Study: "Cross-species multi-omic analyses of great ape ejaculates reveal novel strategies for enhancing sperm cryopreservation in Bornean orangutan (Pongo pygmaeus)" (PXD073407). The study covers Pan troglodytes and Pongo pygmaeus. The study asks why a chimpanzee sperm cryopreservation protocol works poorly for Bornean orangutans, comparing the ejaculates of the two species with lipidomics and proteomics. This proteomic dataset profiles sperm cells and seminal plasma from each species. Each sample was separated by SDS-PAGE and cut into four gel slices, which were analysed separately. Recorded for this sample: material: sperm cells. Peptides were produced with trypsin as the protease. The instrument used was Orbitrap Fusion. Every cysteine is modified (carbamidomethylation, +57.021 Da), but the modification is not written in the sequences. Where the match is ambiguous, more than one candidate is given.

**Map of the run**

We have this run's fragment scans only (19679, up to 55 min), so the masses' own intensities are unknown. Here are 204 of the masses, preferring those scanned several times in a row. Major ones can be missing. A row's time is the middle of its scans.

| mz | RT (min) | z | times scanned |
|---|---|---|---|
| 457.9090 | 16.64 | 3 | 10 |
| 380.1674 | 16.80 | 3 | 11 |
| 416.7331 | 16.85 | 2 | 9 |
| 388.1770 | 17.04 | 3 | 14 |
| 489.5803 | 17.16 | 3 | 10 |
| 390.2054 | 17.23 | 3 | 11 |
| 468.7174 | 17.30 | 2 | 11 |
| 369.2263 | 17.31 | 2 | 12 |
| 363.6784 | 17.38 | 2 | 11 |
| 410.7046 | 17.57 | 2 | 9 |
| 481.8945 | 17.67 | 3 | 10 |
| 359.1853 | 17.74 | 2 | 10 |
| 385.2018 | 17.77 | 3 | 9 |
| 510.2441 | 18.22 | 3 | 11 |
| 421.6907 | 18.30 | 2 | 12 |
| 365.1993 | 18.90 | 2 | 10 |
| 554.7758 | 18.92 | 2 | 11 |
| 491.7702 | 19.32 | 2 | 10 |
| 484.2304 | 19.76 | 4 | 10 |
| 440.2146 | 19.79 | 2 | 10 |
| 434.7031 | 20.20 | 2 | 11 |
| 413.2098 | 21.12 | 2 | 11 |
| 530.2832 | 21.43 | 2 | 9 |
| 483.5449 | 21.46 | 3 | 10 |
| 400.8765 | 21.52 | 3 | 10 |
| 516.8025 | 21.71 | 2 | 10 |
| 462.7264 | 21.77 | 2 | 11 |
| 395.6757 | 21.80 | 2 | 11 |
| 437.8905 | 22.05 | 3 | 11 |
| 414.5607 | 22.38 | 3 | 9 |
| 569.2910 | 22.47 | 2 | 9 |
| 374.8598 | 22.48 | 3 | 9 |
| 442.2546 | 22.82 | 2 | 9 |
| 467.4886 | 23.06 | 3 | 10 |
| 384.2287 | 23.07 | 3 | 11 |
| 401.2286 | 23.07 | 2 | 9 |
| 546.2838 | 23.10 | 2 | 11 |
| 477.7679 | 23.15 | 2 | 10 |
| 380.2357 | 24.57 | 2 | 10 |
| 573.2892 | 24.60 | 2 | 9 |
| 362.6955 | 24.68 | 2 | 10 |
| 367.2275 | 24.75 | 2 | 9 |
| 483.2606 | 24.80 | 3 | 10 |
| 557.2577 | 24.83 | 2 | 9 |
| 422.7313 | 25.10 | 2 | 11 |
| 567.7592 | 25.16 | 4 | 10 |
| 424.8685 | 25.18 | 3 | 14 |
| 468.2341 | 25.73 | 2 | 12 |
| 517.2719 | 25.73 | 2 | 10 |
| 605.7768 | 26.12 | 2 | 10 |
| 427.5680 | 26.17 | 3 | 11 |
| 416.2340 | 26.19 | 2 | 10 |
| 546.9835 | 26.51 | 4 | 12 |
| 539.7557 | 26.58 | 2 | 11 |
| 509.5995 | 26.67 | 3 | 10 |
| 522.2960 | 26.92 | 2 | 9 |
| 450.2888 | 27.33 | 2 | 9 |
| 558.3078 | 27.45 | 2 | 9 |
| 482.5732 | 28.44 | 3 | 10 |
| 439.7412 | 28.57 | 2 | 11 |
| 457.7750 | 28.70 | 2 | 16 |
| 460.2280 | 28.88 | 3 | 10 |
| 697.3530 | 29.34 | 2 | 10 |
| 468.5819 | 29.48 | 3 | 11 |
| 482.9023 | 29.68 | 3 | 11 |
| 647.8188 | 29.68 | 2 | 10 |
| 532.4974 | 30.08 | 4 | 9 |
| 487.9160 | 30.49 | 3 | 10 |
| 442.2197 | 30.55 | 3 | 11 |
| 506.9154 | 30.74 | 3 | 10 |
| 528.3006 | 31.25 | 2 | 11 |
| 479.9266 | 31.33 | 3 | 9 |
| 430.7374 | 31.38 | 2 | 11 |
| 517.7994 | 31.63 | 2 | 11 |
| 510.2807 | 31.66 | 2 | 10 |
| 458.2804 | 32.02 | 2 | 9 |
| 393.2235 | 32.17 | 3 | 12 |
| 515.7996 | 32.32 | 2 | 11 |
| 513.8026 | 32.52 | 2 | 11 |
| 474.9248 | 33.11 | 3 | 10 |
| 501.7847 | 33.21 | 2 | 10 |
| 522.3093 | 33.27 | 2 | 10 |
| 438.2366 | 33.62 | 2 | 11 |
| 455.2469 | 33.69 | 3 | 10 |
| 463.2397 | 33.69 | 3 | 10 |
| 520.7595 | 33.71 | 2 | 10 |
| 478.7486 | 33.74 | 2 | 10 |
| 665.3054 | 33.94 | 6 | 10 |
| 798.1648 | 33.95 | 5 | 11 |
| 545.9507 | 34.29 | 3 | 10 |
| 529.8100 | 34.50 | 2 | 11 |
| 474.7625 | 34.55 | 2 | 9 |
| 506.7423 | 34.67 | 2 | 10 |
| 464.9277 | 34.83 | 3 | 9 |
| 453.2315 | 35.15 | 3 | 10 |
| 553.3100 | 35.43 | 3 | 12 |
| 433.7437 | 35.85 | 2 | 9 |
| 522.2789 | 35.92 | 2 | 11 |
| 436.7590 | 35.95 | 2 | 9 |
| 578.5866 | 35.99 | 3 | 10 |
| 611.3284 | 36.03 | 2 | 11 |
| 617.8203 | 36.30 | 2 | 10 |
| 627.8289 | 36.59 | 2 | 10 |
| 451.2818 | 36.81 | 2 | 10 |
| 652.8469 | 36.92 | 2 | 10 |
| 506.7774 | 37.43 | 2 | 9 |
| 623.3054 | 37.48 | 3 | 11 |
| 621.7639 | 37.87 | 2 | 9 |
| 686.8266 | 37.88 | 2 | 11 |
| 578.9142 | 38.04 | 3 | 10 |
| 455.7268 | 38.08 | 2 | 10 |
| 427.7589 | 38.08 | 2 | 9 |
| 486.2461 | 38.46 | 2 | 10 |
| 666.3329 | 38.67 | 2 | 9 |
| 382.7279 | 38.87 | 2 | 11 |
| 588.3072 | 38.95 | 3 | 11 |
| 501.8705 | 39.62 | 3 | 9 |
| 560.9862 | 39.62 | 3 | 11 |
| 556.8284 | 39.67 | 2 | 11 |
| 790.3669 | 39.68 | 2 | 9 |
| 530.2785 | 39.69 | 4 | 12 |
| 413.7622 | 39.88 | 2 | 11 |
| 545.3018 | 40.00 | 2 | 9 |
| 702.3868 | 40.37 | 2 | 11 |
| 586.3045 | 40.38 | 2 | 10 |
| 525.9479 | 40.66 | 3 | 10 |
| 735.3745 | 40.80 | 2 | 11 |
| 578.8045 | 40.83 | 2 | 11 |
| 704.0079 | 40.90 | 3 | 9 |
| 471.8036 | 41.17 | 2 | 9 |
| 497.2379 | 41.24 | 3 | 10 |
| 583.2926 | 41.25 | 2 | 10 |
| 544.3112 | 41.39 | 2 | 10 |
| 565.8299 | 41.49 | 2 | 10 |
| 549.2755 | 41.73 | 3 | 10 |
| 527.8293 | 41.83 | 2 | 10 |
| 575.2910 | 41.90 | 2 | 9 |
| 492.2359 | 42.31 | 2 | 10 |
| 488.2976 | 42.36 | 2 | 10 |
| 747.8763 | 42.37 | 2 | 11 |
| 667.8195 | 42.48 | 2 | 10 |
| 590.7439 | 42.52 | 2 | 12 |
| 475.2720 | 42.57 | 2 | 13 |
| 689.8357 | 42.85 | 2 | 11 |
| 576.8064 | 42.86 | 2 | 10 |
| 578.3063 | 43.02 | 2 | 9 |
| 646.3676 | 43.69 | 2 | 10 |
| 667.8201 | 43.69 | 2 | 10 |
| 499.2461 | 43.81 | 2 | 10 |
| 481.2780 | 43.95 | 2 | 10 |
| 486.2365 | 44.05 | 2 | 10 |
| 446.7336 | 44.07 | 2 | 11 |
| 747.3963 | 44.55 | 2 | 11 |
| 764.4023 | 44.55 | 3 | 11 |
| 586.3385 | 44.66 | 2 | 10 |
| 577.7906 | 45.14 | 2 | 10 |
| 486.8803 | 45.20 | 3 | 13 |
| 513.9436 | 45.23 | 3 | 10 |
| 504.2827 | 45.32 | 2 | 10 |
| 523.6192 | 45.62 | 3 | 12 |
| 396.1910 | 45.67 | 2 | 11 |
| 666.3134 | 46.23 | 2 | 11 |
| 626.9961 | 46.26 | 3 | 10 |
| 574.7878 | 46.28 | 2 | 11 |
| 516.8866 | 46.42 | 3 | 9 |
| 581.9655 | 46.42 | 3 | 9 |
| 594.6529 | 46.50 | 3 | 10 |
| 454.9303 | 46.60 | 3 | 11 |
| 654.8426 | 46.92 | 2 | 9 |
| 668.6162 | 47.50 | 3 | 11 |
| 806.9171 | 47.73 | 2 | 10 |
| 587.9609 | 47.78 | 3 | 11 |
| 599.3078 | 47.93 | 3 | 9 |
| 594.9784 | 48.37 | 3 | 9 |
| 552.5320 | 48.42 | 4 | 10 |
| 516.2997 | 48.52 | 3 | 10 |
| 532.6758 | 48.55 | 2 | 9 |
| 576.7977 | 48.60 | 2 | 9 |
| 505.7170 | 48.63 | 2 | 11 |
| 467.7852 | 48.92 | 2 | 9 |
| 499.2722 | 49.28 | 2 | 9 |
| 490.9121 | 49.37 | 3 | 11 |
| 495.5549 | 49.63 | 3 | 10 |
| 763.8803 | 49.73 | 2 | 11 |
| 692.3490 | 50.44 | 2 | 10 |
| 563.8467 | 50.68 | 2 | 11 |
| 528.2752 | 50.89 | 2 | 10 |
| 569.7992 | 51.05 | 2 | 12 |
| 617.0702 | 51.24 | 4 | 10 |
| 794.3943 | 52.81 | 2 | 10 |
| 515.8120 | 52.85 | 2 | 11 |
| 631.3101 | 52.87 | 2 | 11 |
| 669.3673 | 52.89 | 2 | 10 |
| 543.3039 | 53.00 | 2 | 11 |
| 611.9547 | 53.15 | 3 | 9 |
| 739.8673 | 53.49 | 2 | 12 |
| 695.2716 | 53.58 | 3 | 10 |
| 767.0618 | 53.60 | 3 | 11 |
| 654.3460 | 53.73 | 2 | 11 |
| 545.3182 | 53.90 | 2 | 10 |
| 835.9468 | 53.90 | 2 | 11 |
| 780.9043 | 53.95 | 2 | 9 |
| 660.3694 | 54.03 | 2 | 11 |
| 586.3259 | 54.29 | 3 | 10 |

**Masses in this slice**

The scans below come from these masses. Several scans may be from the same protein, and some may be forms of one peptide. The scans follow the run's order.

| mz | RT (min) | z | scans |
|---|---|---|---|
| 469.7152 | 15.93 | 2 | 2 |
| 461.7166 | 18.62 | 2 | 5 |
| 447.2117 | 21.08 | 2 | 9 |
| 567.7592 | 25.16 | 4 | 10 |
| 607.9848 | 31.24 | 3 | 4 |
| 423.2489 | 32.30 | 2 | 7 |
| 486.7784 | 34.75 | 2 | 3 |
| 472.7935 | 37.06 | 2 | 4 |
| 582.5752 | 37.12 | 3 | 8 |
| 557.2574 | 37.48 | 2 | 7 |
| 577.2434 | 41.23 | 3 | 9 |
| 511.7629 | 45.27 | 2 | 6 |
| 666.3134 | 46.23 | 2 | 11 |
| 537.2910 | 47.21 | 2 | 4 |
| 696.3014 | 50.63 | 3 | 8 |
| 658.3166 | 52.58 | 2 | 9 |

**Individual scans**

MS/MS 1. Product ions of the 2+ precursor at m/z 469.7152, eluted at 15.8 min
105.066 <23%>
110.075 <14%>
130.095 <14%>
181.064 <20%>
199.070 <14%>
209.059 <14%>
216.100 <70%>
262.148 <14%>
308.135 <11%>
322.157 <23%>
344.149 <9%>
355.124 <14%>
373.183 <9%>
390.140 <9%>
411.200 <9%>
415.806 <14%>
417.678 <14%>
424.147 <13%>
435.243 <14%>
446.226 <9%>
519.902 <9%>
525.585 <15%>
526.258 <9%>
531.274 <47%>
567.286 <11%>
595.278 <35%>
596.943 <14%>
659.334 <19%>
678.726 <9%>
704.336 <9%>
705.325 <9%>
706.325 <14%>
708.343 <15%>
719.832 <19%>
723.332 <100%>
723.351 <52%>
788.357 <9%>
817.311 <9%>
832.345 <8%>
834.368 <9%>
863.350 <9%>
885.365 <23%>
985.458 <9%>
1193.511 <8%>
Interpreted peaks: 322.157 y2 +M[+15.9949]R, 435.243 y3 +L, 595.278 y4 +C, 723.332 y5 +Q, 216.100 b2 +SQ, 531.274 y4-CH4SO, 659.334 y5-CH4SO, 834.368 y6-NH3, 199.070 b2-NH3
Top hit: SQQCLM[+15.9949]R
How sure: 0.98
Protein: Acrosin-binding protein (ACRBP, G2HEW0, Pan troglodytes)

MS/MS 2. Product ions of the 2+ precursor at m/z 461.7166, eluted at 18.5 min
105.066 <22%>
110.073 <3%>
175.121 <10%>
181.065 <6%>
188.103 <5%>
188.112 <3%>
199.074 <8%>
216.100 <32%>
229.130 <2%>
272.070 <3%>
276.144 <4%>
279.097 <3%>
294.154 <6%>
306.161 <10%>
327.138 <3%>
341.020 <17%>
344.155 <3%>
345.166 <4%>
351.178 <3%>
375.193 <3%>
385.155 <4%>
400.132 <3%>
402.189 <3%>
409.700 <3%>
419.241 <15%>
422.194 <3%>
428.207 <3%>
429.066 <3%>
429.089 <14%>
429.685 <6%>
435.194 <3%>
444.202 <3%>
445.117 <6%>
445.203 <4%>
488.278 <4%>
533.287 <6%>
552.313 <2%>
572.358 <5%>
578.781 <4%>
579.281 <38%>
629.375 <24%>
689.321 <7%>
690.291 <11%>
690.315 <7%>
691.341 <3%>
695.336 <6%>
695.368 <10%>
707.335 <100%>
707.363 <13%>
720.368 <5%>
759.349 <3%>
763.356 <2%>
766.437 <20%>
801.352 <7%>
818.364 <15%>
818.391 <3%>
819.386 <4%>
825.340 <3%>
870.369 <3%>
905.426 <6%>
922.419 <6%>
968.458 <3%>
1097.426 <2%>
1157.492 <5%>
Against scan 1, the neutral mass is about 16.00 Da lighter. Recurring here: that scan's b2. Shifted by that mass: scan 1's y2 to 306.161, y3 to 419.241, y4 to 579.281, y5 to 707.335.
Interpreted peaks: 175.121 y1 +R, 306.161 y2 +M, 419.241 y3 +L, 579.281 y4 +C, 707.335 y5 +Q, 216.100 b2 +SQ, 344.155 b3 +Q, 690.315 y5-NH3, 818.364 y6-NH3, 199.074 b2-NH3, 327.138 b3-NH3, 188.103 a2
Top hit: SQQCLMR
How sure: 0.98
Protein: Acrosin-binding protein (ACRBP, G2HEW0, Pan troglodytes)

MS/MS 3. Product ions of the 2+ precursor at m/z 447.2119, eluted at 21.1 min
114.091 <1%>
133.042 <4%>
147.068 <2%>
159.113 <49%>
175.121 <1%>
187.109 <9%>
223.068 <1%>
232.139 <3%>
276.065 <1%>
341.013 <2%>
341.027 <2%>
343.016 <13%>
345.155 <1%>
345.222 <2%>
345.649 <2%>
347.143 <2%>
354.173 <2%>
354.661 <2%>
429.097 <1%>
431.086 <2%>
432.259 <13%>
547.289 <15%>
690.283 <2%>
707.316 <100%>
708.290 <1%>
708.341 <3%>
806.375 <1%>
Interpreted peaks: 175.121 y1 +R, 232.139 y2 +G, 345.222 y3 +L, 432.259 y4 +S, 547.289 y5 +D, 707.316 y6 +C, 806.375 y7 +V, 187.109 b2 +SV, 347.143 b3 +C, 690.283 y6-NH3, 345.155 y6-H2O 2+, 345.649 y6-NH3 2+, 159.113 a2, 276.065 CD internal, 133.042 imm(C(cam))
Top hit: SVCDSLGR
How sure: 0.99
Protein: Acrosin-binding protein (ACRBP, G2HEW0, Pan troglodytes)

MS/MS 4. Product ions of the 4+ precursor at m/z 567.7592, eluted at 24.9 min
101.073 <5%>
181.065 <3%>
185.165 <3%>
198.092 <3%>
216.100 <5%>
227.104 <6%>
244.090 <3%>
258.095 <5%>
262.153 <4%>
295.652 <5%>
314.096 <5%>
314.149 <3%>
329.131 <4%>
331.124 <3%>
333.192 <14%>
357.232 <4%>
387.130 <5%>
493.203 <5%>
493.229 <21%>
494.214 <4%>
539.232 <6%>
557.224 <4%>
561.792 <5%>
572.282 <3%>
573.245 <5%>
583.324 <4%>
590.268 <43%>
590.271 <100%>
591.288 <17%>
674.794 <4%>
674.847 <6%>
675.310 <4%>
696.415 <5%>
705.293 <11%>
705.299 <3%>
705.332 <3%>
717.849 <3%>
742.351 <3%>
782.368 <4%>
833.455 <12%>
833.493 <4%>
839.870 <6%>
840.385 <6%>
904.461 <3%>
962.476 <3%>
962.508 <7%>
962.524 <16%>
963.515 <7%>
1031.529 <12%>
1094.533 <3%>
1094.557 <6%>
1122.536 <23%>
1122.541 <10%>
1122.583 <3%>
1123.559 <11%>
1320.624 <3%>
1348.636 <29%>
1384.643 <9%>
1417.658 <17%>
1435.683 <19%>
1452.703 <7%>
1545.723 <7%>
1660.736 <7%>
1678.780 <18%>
Interpreted peaks: 262.153 y2 +SR, 333.192 y3 +A, 590.271 y5 +PC, 705.299 y6 +D, 357.232 b3 +SLR, 583.324 b5 +PE, 696.415 b6 +I, 833.455 b7 +H, 962.508 b8 +E, 1122.536 b9 +C, 1348.636 b11 +PE, 1435.683 b12 +S, 782.368 b13 2+ +Q, 1678.780 b14 +D, 839.870 b14 2+, 573.245 y5-NH3, 1417.658 b12-H2O, 1545.723 b13-H2O, 1660.736 b14-H2O, 216.100 SQ internal, 227.104 PE internal, 329.131 PCA internal, 331.124 SQD internal, 557.224 PESQD internal, 963.515 b8 isotope
Top hit: SLRPEIHECPESQDPCASR
How sure: 0.99
Protein: Glutathione peroxidase (GPX4, H2R6J6, Pan troglodytes)

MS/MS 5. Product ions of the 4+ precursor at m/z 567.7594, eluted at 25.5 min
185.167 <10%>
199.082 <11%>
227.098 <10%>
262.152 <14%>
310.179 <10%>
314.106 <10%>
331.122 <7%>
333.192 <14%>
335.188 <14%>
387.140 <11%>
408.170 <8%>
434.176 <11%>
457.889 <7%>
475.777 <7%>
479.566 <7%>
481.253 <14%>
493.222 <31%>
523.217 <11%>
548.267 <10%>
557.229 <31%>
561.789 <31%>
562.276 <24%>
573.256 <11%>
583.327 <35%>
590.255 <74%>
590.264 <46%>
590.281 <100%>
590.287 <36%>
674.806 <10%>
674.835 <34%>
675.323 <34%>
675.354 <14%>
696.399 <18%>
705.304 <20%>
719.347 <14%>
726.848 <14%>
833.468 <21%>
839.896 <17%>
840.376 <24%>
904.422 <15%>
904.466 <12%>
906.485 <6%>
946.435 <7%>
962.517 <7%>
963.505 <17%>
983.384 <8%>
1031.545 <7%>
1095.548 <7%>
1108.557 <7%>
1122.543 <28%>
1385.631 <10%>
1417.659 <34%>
The same precursor as scan 4. Shared peaks include scan 4's b6, b7, b8, b9, y2, y3, y5 and y6.
Interpreted peaks: 262.152 y2 +SR, 333.192 y3 +A, 493.222 y4 +C, 590.264 y5 +P, 705.304 y6 +D, 583.327 b5, 696.399 b6 +I, 833.468 b7 +H, 962.517 b8 +E, 1122.543 b9 +C, 674.806 b11 2+ +PE, 839.896 b14 2+ +SQD, 573.256 y5-NH3, 408.170 y7-H2O 2+, 1417.659 b12-H2O
Top hit: SLRPEIHECPESQDPCASR
How sure: 0.99
Protein: Glutathione peroxidase (GPX4, H2R6J6, Pan troglodytes)

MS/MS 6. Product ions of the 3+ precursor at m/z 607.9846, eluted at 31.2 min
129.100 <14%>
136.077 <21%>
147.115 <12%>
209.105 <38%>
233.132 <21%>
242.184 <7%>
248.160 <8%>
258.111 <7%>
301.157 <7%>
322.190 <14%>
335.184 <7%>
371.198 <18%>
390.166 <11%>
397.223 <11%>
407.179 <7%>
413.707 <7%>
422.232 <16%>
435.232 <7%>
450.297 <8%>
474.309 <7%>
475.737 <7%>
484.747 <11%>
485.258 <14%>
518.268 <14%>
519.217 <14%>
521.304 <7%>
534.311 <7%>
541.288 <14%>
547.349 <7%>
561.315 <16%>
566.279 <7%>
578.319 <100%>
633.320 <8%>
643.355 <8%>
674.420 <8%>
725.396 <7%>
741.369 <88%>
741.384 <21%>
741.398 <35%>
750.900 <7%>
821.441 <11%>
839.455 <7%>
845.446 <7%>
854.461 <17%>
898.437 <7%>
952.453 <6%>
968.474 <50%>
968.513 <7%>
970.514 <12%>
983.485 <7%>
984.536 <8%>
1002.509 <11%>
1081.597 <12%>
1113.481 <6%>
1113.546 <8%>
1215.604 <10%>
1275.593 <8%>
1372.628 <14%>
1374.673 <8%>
Interpreted peaks: 147.115 y1 +K, 248.160 y2 +T, 422.232 y4 +SS, 521.304 y5 +V, 578.319 y6 +G, 741.384 y7 +Y, 371.198 y7 2+, 854.461 y8 +I, 983.485 y9 +E, 1275.593 y11 +YE, 750.900 y13 2+ +KP, 209.105 b2 +AH, 322.190 b3 +L, 547.349 b5 +KP, 839.455 b7 +YE, 968.474 b8 +E, 484.747 b8 2+, 1081.597 b9 +I, 541.288 b9 2+, 821.441 b7-H2O, 475.737 b8-H2O 2+, 390.166 PYE internal, 518.268 KPYE internal, 136.077 imm(Y)
Top hit: AHLKPYEEIYGVSSTK
How sure: 0.99
Protein: Sperm microtubule inner protein 5 (SPMIP5, A0A2I3TF06, Pan troglodytes)

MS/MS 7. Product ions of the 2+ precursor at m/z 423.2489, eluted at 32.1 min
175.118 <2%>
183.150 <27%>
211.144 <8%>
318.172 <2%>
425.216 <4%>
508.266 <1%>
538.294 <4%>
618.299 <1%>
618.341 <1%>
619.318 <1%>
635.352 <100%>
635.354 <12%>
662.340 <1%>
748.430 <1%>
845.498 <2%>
Interpreted peaks: 175.118 y1 +R, 425.216 y3 +SY, 538.294 y4 +L, 635.352 y5 +P, 748.430 y6 +L, 211.144 b2 +PL, 183.150 a2
Top hit: PLPLSYR
How sure: 0.99
Protein: sn-1-specific diacylglycerol lipase ABHD11 (ABHD11, H2QUQ2, Pan troglodytes)

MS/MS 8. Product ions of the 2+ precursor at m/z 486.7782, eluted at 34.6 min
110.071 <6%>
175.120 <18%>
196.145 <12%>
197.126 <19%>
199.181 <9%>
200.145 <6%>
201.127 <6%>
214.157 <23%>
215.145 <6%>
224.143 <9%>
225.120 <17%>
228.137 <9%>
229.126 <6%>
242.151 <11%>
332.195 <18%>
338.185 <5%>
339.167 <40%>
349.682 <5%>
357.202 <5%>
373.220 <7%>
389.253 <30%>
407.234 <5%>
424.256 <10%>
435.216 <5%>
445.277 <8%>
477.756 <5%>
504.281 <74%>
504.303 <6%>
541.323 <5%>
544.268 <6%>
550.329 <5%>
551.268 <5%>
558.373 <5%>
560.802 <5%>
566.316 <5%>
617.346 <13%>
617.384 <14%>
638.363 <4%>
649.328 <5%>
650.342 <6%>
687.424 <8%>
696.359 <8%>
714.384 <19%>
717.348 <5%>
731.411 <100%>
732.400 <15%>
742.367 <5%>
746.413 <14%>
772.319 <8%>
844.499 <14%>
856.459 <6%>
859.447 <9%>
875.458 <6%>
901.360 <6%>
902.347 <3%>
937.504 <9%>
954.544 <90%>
Interpreted peaks: 175.120 y1 +R, 389.253 y3 +TL, 504.281 y4 +D, 731.411 y6 +NI, 844.499 y7 +L, 242.151 b2 +QL, 714.384 y6-NH3, 357.202 y6-H2O 2+, 224.143 b2-H2O, 338.185 b3-H2O, 339.167 b3-NH3, 214.157 a2, 228.137 LN internal
Top hit: QLNIDTLR
How sure: 0.98
Protein: T0048589 isoform 1 (CK820_G0013753, A0A6D2XND4, Pan troglodytes)

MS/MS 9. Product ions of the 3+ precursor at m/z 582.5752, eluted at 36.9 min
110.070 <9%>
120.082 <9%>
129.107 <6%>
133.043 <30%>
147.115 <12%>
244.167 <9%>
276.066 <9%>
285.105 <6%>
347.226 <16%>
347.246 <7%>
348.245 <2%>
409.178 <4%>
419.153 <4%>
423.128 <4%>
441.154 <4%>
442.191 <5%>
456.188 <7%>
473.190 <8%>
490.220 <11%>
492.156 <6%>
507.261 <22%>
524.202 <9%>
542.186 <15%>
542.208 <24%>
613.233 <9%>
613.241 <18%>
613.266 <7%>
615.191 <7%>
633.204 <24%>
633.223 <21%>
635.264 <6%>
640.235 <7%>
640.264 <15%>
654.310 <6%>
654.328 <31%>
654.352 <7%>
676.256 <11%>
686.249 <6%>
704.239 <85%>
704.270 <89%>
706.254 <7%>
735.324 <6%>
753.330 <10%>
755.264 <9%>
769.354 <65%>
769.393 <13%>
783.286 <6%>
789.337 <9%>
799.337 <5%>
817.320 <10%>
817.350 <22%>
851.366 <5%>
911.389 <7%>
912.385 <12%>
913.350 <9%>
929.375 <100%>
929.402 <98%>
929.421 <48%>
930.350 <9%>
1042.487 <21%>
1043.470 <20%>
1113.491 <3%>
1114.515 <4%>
Interpreted peaks: 147.115 y1 +K, 347.226 y3 +SL, 507.261 y4 +C, 654.328 y5 +F, 769.354 y6 +D, 929.375 y7 +C, 1042.487 y8 +L, 1113.491 y9 +A, 285.105 b2 +HM[+15.9949], 473.190 b4 +ST, 633.204 b5 +C, 704.239 b6 +A, 817.320 b7 +L, 409.178 b7 2+, 911.389 y7-H2O, 456.188 y7-H2O 2+, 615.191 b5-H2O, 686.249 b6-H2O, 753.330 b7-CH4SO, 799.337 b7-H2O, 676.256 a6, 789.337 a7, 276.066 CD internal, 110.070 imm(H), 120.082 imm(F), 133.043 imm(C(cam))
Top hit: HM[+15.9949]STCALCDFCSLK
How sure: 0.98
Protein: Acrosin-binding protein (ACRBP, G2HEW0, Pan troglodytes)

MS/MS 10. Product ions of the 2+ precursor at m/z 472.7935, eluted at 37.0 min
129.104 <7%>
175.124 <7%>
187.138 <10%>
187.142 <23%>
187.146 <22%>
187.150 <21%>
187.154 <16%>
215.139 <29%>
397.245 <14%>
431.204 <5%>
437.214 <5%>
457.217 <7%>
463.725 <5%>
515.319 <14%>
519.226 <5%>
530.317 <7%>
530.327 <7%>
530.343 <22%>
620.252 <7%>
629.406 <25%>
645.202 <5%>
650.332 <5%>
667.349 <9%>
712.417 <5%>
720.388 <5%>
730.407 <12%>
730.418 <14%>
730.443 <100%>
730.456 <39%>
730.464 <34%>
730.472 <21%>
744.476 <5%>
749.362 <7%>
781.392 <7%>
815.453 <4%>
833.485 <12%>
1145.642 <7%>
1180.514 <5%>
Interpreted peaks: no assignments
Top hit: none found

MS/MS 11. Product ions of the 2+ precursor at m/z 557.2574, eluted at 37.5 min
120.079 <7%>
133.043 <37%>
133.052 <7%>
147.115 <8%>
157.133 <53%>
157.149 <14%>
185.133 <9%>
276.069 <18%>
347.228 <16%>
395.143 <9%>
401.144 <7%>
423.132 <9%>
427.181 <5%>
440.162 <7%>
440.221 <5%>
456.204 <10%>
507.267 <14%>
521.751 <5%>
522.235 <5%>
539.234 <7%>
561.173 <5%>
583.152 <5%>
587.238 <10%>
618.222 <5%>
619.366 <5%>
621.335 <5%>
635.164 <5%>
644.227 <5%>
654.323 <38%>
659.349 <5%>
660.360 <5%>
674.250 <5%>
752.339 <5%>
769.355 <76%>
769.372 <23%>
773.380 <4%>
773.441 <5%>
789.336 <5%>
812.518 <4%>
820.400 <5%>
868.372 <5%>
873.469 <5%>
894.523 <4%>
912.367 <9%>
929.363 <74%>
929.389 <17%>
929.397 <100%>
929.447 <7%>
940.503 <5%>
Against scan 9, this peptide measures about 632.20 Da lighter. The peaks in common include scan 9's y1, y3, y4, y5, y6 and y7.
Interpreted peaks: 147.115 y1 +K, 347.228 y3 +SL, 507.267 y4 +C, 654.323 y5 +F, 769.355 y6 +D, 929.389 y7 +C, 752.339 y6-NH3, 912.367 y7-NH3, 157.133 a2, 423.132 CDF internal, 120.079 imm(F), 133.043 imm(C(cam))
Top hit: ALCDFCSLK
How sure: 0.99
Protein: Acrosin-binding protein (ACRBP, G2HEW0, Pan troglodytes)

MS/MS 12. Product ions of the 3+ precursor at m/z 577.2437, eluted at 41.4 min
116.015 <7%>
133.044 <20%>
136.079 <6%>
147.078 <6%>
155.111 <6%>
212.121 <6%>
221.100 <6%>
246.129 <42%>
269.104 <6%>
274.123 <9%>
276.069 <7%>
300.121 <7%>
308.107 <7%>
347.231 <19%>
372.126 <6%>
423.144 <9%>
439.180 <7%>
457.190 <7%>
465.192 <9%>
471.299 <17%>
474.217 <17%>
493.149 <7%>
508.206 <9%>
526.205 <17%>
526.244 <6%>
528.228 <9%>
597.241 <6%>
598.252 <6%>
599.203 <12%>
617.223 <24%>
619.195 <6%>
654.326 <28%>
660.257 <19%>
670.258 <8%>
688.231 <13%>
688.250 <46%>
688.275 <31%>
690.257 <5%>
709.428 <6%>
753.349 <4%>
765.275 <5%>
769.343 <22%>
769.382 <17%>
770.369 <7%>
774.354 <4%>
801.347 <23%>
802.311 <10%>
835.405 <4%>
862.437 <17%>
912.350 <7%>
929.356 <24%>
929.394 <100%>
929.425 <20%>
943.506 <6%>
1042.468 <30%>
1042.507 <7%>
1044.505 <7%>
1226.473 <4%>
Compared with scan 9, this peptide measures about 15.99 Da lighter. The peaks in common include scan 9's y3, y5, y6, y7 and y8. Shifted by that mass: that scan's b2 to 269.104, b4 to 457.190, b5 to 617.223, b6 to 688.250.
Interpreted peaks: 347.231 y3 +SLK, 654.326 y5 +FC, 769.343 y6 +D, 929.394 y7 +C, 465.192 y7 2+, 1042.468 y8 +L, 269.104 b2 +HM, 457.190 b4 +ST, 617.223 b5 +C, 688.250 b6 +A, 801.347 b7 +L, 912.350 y7-NH3, 439.180 b4-H2O, 599.203 b5-H2O, 660.257 a6, 246.129 LC-CO internal, 274.123 LC internal, 308.107 FC internal, 133.044 imm(C(cam))
Top hit: HMSTCALCDFCSLK
How sure: 0.99
Protein: Acrosin-binding protein (ACRBP, G2HEW0, Pan troglodytes)

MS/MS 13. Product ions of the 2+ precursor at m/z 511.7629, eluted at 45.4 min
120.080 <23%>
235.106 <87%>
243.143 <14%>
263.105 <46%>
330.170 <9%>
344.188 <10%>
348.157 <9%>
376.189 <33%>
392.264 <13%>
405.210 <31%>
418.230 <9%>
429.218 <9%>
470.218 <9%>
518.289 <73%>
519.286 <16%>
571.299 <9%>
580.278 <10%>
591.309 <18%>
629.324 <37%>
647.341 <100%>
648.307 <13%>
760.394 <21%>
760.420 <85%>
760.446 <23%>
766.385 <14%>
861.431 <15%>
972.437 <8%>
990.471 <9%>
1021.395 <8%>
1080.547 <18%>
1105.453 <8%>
Interpreted peaks: 405.210 y3 +TER, 518.289 y4 +I, 647.341 y5 +E, 760.420 y6 +L, 263.105 b2 +DF, 376.189 b3 +L, 629.324 y5-H2O, 235.106 a2, 120.080 imm(F)
Top hit: DFLEITER
How sure: 0.98
Protein: Sperm microtubule inner protein 5 (SPMIP5, A0A2I3TF06, Pan troglodytes)

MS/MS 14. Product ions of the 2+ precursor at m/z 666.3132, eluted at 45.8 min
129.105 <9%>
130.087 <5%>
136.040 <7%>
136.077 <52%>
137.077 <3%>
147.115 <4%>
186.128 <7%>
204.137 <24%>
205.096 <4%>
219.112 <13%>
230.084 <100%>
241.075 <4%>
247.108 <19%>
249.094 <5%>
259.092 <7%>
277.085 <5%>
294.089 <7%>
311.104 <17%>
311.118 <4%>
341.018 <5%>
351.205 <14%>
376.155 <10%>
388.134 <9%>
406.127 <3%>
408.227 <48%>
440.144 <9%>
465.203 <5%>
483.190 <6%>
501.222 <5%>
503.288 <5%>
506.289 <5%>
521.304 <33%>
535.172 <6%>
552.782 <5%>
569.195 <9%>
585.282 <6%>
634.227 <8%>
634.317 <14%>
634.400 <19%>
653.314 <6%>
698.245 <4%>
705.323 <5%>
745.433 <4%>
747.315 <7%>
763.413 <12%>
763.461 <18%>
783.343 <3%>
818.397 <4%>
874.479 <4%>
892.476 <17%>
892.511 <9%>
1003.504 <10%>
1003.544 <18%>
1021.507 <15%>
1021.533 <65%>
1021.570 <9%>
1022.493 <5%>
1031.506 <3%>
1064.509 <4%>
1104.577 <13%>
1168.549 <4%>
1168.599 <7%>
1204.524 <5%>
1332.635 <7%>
Interpreted peaks: 147.115 y1 +K, 204.137 y2 +G, 351.205 y3 +F, 408.227 y4 +G, 521.304 y5 +L, 634.400 y6 +I, 892.476 y8 +EE, 1021.507 y9 +E, 1168.549 y10 +M[+15.9949], 311.104 b2 +YM[+15.9949], 440.144 b3 +E, 569.195 b4 +E, 698.245 b5 +E, 130.087 y1-NH3, 745.433 y7-H2O, 874.479 y8-H2O, 1003.504 y9-H2O, 247.108 b2-CH4SO, 376.155 b3-CH4SO, 634.317 p-CH4SO 2+, 388.134 EEE internal, 406.127 M[+15.9949]EE internal, 501.222 EEEI internal, 535.172 M[+15.9949]EEE internal, 136.077 imm(Y)
Top hit: YM[+15.9949]EEEILGFGK
How sure: 0.99
Protein: Acrosin-binding protein (ACRBP, G2HEW0, Pan troglodytes)

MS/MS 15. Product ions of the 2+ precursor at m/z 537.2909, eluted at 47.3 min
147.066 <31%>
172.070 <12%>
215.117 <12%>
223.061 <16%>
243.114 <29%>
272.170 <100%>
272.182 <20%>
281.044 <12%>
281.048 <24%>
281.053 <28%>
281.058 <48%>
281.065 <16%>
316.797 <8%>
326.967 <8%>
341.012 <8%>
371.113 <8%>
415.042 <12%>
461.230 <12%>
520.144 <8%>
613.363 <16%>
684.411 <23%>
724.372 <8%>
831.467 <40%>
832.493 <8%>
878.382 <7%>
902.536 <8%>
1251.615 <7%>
Interpreted peaks: 272.170 y2 +PR, 613.363 y5 +LLD, 831.467 y7 +FA, 172.070 b2 +NG
Top hit: NGAFALLDPR
How sure: 0.99
Protein: T0048589 isoform 1 (CK820_G0013753, A0A6D2XND4, Pan troglodytes)

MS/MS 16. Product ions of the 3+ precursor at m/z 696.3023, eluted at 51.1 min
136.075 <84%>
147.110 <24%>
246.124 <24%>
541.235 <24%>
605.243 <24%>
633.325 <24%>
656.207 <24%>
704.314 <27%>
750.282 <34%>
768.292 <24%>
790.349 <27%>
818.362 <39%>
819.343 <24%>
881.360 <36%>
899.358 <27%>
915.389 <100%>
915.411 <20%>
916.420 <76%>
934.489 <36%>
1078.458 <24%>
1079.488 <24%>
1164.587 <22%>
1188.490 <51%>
Interpreted peaks: 541.235 y4, 704.314 y5 +Y, 818.362 y6 +N, 915.411 y7 +P, 1078.458 y8 +Y, 768.292 b6, 881.360 b7 +I, 790.349 y12-H2O 2+, 750.282 b6-H2O, 246.124 a2, 136.075 imm(Y)
Top hit: ICDTDYIQYPNYCSFK
How sure: 0.90
Protein: Acrosin-binding protein (ACRBP, G2HEW0, Pan troglodytes)

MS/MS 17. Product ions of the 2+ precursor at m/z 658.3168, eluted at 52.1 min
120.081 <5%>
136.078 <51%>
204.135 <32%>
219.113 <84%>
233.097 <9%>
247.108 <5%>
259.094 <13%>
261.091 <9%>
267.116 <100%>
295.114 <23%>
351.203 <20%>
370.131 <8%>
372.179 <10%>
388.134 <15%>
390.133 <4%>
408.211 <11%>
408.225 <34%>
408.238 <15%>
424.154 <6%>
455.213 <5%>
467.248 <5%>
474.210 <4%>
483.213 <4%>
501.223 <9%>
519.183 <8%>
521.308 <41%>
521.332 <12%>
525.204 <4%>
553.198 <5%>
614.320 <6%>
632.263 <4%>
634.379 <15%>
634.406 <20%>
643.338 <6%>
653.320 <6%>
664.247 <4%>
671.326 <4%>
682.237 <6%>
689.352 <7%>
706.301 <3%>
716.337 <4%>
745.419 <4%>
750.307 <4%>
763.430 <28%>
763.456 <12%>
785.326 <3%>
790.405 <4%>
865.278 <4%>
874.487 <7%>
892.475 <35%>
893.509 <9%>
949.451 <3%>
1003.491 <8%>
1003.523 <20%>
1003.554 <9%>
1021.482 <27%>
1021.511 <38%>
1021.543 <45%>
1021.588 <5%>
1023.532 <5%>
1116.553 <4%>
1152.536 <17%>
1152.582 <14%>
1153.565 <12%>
Against scan 14, the neutral mass is about 15.99 Da lighter. Recurring here: scan 14's y2, y3, y4, y5, y8 and y9. Moved by the same mass: that scan's b2 to 295.114, b3 to 424.154, b4 to 553.198, b5 to 682.237.
Interpreted peaks: 204.135 y2 +GK, 351.203 y3 +F, 408.225 y4 +G, 521.308 y5 +L, 763.430 y7 +EI, 892.475 y8 +E, 1021.511 y9 +E, 295.114 b2 +YM, 424.154 b3 +E, 553.198 b4 +E, 682.237 b5 +E, 745.419 y7-H2O, 1003.523 y9-H2O, 267.116 a2, 525.204 a4, 233.097 ME-CO internal, 259.094 EE internal, 261.091 ME internal, 372.179 EEI internal, 388.134 EEE internal, 390.133 MEE internal, 501.223 EEEI internal, 120.081 imm(F), 136.078 imm(Y)
Top hit: YMEEEILGFGK
How sure: 0.99
Protein: Acrosin-binding protein (ACRBP, G2HEW0, Pan troglodytes)

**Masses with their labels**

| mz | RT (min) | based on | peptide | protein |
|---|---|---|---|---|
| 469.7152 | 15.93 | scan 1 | SQQCLM[+15.9949]R | ACRBP |
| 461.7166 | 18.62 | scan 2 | SQQCLMR | ACRBP |
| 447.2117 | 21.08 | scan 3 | SVCDSLGR | ACRBP |
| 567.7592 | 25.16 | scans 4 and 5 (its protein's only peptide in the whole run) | SLRPEIHECPESQDPCASR | GPX4 (rests on one peptide) |
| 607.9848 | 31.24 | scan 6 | AHLKPYEEIYGVSSTK | SPMIP5 |
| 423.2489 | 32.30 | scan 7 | PLPLSYR | ABHD11 |
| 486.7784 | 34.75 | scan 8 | QLNIDTLR | T0048589 isoform 1 (A0A6D2XND4) |
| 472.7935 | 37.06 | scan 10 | unknown | - |
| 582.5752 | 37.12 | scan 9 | HM[+15.9949]STCALCDFCSLK | ACRBP |
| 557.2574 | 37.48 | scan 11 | ALCDFCSLK | ACRBP |
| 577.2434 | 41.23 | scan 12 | HMSTCALCDFCSLK | ACRBP |
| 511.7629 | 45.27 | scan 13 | DFLEITER | SPMIP5 |
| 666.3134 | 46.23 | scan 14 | YM[+15.9949]EEEILGFGK | ACRBP |
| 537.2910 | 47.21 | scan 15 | NGAFALLDPR | T0048589 isoform 1 (A0A6D2XND4) |
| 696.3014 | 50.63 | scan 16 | ICDTDYIQYPNYCSFK | ACRBP |
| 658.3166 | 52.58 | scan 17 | YMEEEILGFGK | ACRBP |

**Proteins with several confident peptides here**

- Scans 1, 2, 3, 9, 11, 12, 14, 16 and 17: 6 peptides of Acrosin-binding protein (ACRBP, G2HEW0, Pan troglodytes). These scans cover residues 348-366, 368-381 and 476-498 of its 543 residues.
- Scans 6 and 13: 2 peptides of Sperm microtubule inner protein 5 (SPMIP5, A0A2I3TF06, Pan troglodytes). These scans cover residues 136-143 and 147-162 of its 234 residues.
- Scans 8 and 15: 2 peptides of T0048589 isoform 1 (CK820_G0013753, A0A6D2XND4, Pan troglodytes). These scans cover residues 4-11 and 163-172 of its 176 residues.